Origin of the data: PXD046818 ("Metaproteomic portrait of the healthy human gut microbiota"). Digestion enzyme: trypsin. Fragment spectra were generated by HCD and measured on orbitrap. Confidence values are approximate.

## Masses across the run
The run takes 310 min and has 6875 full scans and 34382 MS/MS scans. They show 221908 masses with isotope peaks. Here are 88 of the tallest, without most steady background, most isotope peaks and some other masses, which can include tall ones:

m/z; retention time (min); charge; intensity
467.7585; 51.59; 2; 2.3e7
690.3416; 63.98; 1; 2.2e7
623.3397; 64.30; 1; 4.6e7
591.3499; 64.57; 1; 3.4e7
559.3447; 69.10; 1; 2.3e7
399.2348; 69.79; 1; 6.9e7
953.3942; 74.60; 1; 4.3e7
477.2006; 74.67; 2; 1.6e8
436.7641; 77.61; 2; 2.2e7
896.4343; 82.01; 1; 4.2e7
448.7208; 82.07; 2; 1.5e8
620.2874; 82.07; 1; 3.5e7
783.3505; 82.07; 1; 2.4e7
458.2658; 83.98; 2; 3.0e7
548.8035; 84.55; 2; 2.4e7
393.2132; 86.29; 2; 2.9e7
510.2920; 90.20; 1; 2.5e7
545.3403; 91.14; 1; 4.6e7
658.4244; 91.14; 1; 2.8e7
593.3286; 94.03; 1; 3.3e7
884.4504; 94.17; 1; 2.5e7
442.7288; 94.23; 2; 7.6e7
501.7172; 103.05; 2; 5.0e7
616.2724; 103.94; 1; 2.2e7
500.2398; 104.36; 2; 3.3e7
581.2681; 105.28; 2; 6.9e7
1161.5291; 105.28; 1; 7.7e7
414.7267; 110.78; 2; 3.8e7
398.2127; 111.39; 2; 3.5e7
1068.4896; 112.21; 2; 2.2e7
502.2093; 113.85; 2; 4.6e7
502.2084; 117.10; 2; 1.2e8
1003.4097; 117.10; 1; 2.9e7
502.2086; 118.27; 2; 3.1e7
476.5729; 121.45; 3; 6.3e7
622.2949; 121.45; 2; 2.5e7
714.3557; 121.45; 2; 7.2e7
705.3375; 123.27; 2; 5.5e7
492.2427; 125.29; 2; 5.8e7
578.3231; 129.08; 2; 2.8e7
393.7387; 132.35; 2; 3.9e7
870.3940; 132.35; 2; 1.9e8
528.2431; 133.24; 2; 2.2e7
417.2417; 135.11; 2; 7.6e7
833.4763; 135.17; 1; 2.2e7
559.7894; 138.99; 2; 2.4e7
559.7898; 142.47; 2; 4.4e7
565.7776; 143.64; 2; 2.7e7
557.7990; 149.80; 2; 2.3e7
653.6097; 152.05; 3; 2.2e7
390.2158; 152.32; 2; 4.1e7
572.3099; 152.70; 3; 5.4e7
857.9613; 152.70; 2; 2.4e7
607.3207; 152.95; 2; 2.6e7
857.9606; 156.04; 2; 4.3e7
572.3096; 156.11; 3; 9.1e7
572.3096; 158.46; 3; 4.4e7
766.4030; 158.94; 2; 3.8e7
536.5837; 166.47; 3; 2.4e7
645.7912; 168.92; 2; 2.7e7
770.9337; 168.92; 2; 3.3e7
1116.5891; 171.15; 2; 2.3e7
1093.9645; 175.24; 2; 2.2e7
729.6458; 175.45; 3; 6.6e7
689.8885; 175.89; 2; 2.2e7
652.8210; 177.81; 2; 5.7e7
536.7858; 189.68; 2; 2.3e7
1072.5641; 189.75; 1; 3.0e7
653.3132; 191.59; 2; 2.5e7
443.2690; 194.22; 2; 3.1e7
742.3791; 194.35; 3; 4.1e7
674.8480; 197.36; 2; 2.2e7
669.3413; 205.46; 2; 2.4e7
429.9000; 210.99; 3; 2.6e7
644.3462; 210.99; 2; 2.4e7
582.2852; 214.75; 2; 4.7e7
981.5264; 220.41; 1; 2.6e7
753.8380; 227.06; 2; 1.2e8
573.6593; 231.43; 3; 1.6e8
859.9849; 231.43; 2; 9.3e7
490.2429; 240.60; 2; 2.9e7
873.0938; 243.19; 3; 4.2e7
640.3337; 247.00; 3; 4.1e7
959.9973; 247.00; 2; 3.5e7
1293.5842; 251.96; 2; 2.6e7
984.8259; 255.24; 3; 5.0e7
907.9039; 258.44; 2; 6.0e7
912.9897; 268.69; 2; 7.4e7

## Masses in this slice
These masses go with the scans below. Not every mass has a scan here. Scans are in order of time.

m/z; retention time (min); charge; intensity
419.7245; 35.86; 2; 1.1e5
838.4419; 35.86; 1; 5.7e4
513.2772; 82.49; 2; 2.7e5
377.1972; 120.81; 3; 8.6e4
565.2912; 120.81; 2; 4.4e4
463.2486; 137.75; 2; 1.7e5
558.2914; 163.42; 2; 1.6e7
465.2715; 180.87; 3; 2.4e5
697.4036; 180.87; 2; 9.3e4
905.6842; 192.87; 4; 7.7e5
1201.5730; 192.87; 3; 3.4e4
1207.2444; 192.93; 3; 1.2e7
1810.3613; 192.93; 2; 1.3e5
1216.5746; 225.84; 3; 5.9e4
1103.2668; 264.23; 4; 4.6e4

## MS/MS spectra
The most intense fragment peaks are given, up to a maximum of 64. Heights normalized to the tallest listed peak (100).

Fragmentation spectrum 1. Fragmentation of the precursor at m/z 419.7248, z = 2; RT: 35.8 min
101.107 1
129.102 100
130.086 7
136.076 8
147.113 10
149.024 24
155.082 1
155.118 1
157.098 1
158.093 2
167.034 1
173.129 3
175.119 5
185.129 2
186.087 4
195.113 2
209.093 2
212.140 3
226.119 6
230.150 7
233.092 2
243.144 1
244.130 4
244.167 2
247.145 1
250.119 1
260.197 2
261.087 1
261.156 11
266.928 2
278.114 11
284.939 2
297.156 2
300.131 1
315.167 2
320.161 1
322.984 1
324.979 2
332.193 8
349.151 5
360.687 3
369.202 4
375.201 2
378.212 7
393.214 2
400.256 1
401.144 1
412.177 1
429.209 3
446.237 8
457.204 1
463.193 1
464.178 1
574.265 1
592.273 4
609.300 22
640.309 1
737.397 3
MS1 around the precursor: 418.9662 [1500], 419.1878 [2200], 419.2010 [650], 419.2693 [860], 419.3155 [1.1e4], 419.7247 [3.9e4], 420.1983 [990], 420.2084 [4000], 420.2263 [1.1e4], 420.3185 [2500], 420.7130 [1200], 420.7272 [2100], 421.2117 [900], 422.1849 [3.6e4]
First choice: TKYNANK - almost certain, 99%
Fragment annotation: imm. K at 101.107; y1-H2O at 129.102; y1-NH3 at 130.086; imm. Y at 136.076; y1 at 147.113; b2-H2O at 212.140; b2 at 230.150; y2-H2O at 243.144; y2-NH3 at 244.130; y2 at 261.156; int. NAN at 300.131; y3-NH3 at 315.167; y3 at 332.193; int. YNA at 349.151; y6-NH3²⁺ at 360.687; y6²⁺ at 369.202; b3-H2O at 375.201; b3 at 393.214; y4-NH3 at 429.209; y4 at 446.237; int. YNAN at 463.193; y5-NH3 at 592.273; y5 at 609.300; y6 at 737.397

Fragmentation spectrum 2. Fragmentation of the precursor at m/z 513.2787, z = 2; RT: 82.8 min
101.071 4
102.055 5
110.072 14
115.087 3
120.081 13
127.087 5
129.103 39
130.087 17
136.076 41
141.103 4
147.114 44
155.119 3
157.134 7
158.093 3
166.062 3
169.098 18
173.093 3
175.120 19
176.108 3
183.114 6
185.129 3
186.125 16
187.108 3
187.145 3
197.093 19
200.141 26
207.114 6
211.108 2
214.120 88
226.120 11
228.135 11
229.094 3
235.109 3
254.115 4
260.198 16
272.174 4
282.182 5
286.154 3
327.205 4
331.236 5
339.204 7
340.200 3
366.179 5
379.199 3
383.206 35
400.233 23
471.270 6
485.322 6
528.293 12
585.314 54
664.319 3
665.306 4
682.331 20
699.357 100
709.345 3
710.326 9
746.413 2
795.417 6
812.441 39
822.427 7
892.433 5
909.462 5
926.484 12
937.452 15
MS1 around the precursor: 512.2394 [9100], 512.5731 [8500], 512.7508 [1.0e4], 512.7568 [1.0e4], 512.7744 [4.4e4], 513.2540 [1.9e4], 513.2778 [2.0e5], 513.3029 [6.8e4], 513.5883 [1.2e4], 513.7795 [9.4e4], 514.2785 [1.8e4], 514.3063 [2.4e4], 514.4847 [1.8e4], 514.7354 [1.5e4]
First choice: VNINGGAPQR - almost certain, 99%
Fragment annotation: imm. Q at 101.071; int. AP-CO at 141.103; y1-NH3 at 158.093; int. AP at 169.098; y1 at 175.120; a2 at 186.125; b2-NH3 at 197.093; int. NI-CO at 200.141; b2 at 214.120; int. PQ at 226.120; int. NI at 228.135; int. NGG at 229.094; y2-NH3 at 286.154; b3 at 327.205; y3-NH3 at 383.206; y3 at 400.233; y4 at 471.270; y5 at 528.293; y6 at 585.314; y7-NH3 at 682.331; y7 at 699.357; y8-NH3 at 795.417; y8 at 812.441; y9-NH3 at 909.462; y9 at 926.484

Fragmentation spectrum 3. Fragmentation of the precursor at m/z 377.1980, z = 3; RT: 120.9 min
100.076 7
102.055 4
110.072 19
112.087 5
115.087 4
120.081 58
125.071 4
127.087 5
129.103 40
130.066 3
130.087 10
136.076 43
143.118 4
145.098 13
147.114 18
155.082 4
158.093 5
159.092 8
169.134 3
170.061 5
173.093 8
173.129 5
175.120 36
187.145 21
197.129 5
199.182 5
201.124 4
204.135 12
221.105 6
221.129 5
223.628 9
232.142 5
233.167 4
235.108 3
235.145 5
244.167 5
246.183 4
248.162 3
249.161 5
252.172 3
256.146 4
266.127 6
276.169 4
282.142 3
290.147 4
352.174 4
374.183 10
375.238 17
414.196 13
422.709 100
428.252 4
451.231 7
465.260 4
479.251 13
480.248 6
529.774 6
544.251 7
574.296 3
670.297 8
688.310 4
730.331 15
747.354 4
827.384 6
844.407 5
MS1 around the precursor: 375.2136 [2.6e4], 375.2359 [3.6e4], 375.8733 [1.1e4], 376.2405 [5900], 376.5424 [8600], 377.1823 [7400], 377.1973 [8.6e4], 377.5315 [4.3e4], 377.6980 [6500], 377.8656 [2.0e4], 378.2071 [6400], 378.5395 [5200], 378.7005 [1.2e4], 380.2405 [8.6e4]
First choice: ATIPWDRDR - almost certain, 99%
Fragment annotation: imm. R-NH3 at 112.087; a2 at 145.098; b2-H2O at 155.082; y1-NH3 at 158.093; imm. W at 159.092; b2 at 173.093; y1 at 175.120; y3²⁺ at 223.628; y6³⁺ at 282.142; y2 at 290.147; y5²⁺ at 374.183; y6-NH3²⁺ at 414.196; y6²⁺ at 422.709; y7²⁺ at 479.251; y8²⁺ at 529.774; y4-NH3 at 544.251; int. PWDRD at 670.297; y5-NH3 at 730.331; y5 at 747.354; y6-NH3 at 827.384; y6 at 844.407

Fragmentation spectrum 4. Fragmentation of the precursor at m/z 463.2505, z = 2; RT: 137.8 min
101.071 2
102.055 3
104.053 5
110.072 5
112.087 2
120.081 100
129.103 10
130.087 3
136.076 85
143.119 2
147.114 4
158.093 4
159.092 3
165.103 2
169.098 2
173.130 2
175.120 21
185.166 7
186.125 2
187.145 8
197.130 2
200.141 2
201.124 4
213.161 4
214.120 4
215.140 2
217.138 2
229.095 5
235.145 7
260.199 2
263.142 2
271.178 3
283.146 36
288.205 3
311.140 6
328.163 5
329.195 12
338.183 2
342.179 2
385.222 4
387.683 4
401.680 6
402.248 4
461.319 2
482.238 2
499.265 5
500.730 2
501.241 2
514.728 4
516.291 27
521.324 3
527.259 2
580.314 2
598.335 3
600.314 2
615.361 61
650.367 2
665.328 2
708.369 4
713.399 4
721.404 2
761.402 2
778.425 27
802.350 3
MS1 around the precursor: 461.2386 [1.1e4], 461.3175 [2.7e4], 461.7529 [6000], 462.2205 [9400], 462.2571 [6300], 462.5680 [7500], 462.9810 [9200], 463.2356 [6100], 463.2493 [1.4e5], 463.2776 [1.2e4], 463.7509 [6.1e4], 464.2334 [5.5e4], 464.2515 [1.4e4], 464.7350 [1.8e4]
First choice: FYVNNLR - almost certain, 98%
Fragment annotation: imm. R-NH3 at 112.087; imm. F at 120.081; imm. Y at 136.076; y1-NH3 at 158.093; y1 at 175.120; int. VN-CO at 186.125; int. VN at 214.120; int. NN at 229.095; int. YV-CO at 235.145; int. YV at 263.142; y2-NH3 at 271.178; a2 at 283.146; y2 at 288.205; b2 at 311.140; int. VNN at 328.163; int. NNL at 342.179; y3-NH3 at 385.222; y3 at 402.248; y4-NH3 at 499.265; y4 at 516.291; y5-NH3 at 598.335; y5 at 615.361; y6-NH3 at 761.402; y6 at 778.425
Likely also present: VILVGDPGR (2+), giving b2 at 213.161; y3 at 329.195; y5 at 501.241; y6 at 600.314; y7 at 713.399

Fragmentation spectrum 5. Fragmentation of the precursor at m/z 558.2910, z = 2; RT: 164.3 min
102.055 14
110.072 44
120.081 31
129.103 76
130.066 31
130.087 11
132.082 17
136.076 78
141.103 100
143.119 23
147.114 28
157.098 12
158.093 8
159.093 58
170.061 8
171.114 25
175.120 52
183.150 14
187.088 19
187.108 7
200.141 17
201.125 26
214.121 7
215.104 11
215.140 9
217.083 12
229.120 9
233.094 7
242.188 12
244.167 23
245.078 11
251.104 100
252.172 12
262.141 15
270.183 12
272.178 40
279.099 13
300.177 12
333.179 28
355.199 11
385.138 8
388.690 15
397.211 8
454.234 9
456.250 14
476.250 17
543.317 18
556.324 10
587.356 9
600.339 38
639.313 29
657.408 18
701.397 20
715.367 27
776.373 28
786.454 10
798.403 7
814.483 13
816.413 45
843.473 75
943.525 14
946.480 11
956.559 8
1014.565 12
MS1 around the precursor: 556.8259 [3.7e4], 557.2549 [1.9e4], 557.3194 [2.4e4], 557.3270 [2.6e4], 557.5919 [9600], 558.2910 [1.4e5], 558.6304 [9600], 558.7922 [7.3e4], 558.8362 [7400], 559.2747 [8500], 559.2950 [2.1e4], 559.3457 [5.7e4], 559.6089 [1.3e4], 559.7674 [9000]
First choice: unidentified

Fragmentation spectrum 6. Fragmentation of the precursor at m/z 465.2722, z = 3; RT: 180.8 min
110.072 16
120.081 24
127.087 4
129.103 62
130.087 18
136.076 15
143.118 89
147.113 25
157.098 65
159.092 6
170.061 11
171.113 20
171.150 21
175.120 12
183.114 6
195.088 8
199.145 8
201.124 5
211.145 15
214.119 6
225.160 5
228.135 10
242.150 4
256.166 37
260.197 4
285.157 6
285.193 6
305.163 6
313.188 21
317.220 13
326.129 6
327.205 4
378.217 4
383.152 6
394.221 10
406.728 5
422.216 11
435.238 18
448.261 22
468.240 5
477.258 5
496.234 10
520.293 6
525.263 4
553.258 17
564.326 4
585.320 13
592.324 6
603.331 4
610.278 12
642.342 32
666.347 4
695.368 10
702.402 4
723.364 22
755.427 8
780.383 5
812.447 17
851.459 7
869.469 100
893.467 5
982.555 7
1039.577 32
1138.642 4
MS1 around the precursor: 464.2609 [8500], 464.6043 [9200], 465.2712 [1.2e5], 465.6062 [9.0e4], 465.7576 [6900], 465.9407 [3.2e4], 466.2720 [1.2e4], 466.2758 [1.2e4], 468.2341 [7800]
First choice: VGVVGLGGLGHMAVK - about even, 55% or VGVVGIGGLGHMGIK - less likely, 35%
Fragment annotation, taking the likeliest candidate: imm. H at 110.072; a2 at 129.103; y1-NH3 at 130.087; int. GL-CO at 143.118; y1 at 147.113; b2 at 157.098; int. GL at 171.113; int. VV-CO at 171.150; int. GH at 195.088; int. VV at 199.145; int. GLG at 228.135; b3 at 256.166; int. GLGG at 285.157; int. GVVG at 313.188; y3 at 317.220; int. GHM at 326.129; int. VGLG at 327.205; y7²⁺ at 378.217; y8²⁺ at 406.728; y9²⁺ at 435.238; y4 at 448.261; y11²⁺ at 520.293; y5 at 585.320; y6 at 642.342; y7 at 755.427; y8 at 812.447; y9 at 869.469; y10 at 982.555; y11 at 1039.577; y12 at 1138.642

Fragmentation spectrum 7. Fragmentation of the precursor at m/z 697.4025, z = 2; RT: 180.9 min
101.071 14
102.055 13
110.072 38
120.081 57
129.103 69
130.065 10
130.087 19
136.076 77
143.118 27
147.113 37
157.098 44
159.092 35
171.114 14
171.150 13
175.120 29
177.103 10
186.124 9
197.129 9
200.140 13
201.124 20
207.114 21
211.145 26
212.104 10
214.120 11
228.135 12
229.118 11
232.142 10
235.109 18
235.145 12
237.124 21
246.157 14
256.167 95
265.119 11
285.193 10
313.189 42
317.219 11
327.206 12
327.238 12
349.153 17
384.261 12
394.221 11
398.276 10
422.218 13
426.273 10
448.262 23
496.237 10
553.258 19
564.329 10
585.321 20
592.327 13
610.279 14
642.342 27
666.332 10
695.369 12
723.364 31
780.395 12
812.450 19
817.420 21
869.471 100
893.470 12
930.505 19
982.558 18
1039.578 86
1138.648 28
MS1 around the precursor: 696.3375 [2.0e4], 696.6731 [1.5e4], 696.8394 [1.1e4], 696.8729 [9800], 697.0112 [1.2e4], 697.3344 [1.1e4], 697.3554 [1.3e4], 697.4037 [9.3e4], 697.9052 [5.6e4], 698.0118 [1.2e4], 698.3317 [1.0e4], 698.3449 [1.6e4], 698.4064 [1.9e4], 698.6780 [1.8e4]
First choice: VGVVGLGGLGHMAVK - highly likely, 85%
Fragment annotation: imm. H at 110.072; a2 at 129.103; y1-NH3 at 130.087; int. GL-CO at 143.118; y1 at 147.113; b2 at 157.098; int. GL at 171.114; int. GLG at 228.135; b3 at 256.167; int. GVVG at 313.189; y3 at 317.219; int. VGLG at 327.206; y4 at 448.262; y5 at 585.321; y6 at 642.342; y8 at 812.450; y9 at 869.471; y10 at 982.558; y11 at 1039.578; y12 at 1138.648

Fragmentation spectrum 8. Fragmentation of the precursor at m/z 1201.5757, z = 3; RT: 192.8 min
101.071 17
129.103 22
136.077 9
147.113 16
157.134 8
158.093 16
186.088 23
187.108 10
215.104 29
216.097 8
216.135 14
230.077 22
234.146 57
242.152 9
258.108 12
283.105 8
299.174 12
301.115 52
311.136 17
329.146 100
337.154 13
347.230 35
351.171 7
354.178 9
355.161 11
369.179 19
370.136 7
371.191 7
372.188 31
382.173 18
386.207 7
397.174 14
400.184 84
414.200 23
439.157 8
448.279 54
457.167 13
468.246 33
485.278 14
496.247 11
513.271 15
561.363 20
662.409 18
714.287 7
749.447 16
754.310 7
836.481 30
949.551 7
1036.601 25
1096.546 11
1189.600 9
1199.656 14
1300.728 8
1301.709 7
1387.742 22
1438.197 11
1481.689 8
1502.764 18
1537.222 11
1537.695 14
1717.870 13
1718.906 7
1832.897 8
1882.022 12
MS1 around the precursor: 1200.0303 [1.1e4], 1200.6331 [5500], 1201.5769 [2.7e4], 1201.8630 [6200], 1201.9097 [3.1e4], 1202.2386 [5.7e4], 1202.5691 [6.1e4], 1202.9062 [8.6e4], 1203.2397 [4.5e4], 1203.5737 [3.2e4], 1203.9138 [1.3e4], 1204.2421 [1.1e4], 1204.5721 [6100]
First choice: VDNALQSGN(-17.03)SQESVTEQDSKDSTYSLSSTLTLSK - less likely, 35% or VDNALQSGNSQ(-17.03)ESVTEQDSKDSTYSLSSTLTLSK - less likely, 15% or VDNALQSGNSQESVTEQ(-17.03)DSKDSTYSLSSTLTLSK - less likely, 15%
Fragment annotation, taking the likeliest candidate: imm. Q at 101.071; y1-H2O at 129.103; imm. Y at 136.077; y1 at 147.113; int. NA-CO at 158.093; int. NA at 186.088; a2 at 187.108; b2 at 215.104; int. QS at 216.097; y2-H2O at 216.135; int. DN at 230.077; y2 at 234.146; int. LQ at 242.152; int. QE at 258.108; int. NAL at 299.174; int. DNA at 301.115; b3-H2O at 311.136; b3 at 329.146; y3 at 347.230; int. QSGN(-17.03) at 370.136; a4 at 372.188; b4-H2O at 382.173; int. LQSG at 386.207; b4 at 400.184; int. DNAL at 414.200; y4 at 448.279; b5-NH3 at 496.247; b5 at 513.271; y5 at 561.363; y6 at 662.409; y7 at 749.447; y8 at 836.481; y9 at 949.551; y10 at 1036.601; y11 at 1199.656; y13 at 1387.742; y28²⁺ at 1481.689; y14 at 1502.764; y29-NH3²⁺ at 1537.222; y16 at 1717.870; y17 at 1832.897

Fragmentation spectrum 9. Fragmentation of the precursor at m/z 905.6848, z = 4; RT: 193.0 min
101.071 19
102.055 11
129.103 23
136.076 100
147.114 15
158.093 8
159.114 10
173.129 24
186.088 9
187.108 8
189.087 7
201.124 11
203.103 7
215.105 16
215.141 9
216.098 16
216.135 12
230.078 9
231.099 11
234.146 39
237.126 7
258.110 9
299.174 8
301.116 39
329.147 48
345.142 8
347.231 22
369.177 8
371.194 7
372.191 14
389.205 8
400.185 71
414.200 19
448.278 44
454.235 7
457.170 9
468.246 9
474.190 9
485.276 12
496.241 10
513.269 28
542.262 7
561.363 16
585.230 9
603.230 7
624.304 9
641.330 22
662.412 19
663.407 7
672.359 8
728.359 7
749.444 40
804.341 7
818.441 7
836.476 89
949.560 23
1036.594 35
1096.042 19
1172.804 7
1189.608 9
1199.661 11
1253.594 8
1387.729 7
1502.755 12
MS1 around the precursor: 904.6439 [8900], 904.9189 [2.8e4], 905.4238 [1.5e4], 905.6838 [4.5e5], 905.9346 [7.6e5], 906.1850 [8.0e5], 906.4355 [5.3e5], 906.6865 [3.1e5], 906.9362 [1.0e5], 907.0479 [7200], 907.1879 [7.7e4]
First choice: VDNALQSGNSQESVTEQDSKDSTYSLSSTLTLSK - almost certain, 99%
Fragment annotation: imm. Q at 101.071; imm. E at 102.055; y1-H2O at 129.103; imm. Y at 136.076; y1 at 147.114; int. NA-CO at 158.093; int. VT-CO at 173.129; int. NA at 186.088; a2 at 187.108; int. ST at 189.087; int. VT at 201.124; int. TE-CO at 203.103; b2 at 215.105; int. TL at 215.141; int. QS at 216.098; y2-H2O at 216.135; int. DN at 230.078; int. TE at 231.099; y2 at 234.146; int. QE at 258.110; int. NAL at 299.174; int. DNA at 301.116; b3 at 329.147; int. SQE at 345.142; y3 at 347.231; a4 at 372.191; int. LSST at 389.205; b4 at 400.185; int. DNAL at 414.200; y4 at 448.278; a5 at 485.276; b5-NH3 at 496.241; b5 at 513.269; y5 at 561.363; b6-NH3 at 624.304; b6 at 641.330; y6 at 662.412; b7 at 728.359; y7 at 749.444; y8 at 836.476; y9 at 949.560; y10 at 1036.594; y20²⁺ at 1096.042; y11 at 1199.661; y13 at 1387.729; y14 at 1502.755

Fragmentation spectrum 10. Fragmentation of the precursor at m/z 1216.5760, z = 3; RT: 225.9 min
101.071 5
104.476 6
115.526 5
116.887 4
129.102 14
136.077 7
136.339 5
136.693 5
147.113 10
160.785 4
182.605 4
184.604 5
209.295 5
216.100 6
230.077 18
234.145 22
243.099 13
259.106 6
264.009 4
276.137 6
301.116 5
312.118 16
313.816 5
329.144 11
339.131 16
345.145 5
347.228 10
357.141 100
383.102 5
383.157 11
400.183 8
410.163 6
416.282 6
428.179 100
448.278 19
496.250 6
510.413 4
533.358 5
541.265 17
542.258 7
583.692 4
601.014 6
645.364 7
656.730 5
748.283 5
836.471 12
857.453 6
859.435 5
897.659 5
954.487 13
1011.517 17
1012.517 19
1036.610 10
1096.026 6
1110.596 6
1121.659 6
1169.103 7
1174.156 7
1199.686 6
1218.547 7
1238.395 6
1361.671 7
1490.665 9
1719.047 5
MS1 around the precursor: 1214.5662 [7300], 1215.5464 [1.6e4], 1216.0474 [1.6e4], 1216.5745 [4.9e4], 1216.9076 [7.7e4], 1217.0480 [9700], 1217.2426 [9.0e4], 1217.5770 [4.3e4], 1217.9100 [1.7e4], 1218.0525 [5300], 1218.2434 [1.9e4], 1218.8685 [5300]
First choice: (+27.99)-VDNALQSGNSQESVTEQDSKDSTYSLSSTLTLSK - about even, 40%
Fragment annotation: imm. Q at 101.071; y1-H2O at 129.102; imm. Y at 136.077; y1 at 147.113; int. QS at 216.100; int. DN at 230.077; y2 at 234.145; b2 at 243.099; int. SGN at 259.106; int. DNA at 301.116; a3 at 329.144; b3-H2O at 339.131; y3 at 347.228; b3 at 357.141; a4 at 400.183; b4-H2O at 410.163; b4 at 428.179; y4 at 448.278; b5 at 541.265; y8 at 836.471; y16²⁺ at 859.435; y20²⁺ at 1096.026

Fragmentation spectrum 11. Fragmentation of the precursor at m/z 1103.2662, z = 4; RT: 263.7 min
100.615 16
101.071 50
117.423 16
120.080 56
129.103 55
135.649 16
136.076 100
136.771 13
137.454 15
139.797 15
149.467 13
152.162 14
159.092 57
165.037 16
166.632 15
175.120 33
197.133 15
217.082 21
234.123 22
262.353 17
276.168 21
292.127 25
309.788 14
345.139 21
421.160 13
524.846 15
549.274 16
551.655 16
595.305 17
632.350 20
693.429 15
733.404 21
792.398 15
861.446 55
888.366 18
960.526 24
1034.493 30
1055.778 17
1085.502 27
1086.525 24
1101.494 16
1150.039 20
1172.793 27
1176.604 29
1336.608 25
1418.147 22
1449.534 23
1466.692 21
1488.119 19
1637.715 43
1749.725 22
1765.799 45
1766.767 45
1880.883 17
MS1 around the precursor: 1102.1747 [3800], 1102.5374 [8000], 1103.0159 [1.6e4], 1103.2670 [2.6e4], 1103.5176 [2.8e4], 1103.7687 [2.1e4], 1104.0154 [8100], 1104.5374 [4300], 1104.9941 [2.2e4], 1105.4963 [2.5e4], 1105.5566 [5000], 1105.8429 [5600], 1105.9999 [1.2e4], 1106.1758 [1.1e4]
First choice: LGFKGETQVTDQLTGYGQWEYQIQGNTSEDNKENSWTR isolated at M+2 - more likely than not, 70% or LGFKGETQVTDQ(+0.98)LTGYGQWEYQIQGNTSEDNKENSWTR isolated at M+1 - less likely, 10% or LGFKGETQVTDQLTGYGQ(+0.98)WEYQIQGNTSEDNKENSWTR isolated at M+1 - less likely, 10%
Fragment annotation, taking the likeliest candidate: imm. Q at 101.071; imm. F at 120.080; imm. Y at 136.076; imm. W at 159.092; y1 at 175.120; int. TD at 217.082; y2 at 276.168; y4 at 549.274; b6 at 632.350; b8 at 861.446; b9 at 960.526; y8 at 1034.493; y18²⁺ at 1085.502; b11 at 1176.604; y14 at 1637.715; y15 at 1765.799

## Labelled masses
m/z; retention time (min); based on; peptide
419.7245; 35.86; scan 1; TKYNANK
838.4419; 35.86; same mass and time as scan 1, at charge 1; TKYNANK
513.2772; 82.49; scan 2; VNINGGAPQR
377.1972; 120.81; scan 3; ATIPWDRDR
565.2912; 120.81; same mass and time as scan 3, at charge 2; ATIPWDRDR
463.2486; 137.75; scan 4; FYVNNLR
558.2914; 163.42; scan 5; no label
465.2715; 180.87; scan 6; VGVVGLGGLGHMAVK (uncertain)
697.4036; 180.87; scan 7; VGVVGLGGLGHMAVK
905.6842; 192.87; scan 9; VDNALQSGNSQESVTEQDSKDSTYSLSSTLTLSK
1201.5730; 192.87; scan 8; VDNALQSGN(-17.03)SQESVTEQDSKDSTYSLSSTLTLSK (only a guess)
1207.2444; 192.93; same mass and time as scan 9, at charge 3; VDNALQSGNSQESVTEQDSKDSTYSLSSTLTLSK
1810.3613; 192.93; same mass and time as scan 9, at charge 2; VDNALQSGNSQESVTEQDSKDSTYSLSSTLTLSK
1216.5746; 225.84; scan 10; (+27.99)-VDNALQSGNSQESVTEQDSKDSTYSLSSTLTLSK (only a guess)
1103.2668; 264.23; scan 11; LGFKGETQVTDQLTGYGQWEYQIQGNTSEDNKENSWTR isolated at M+2 (uncertain)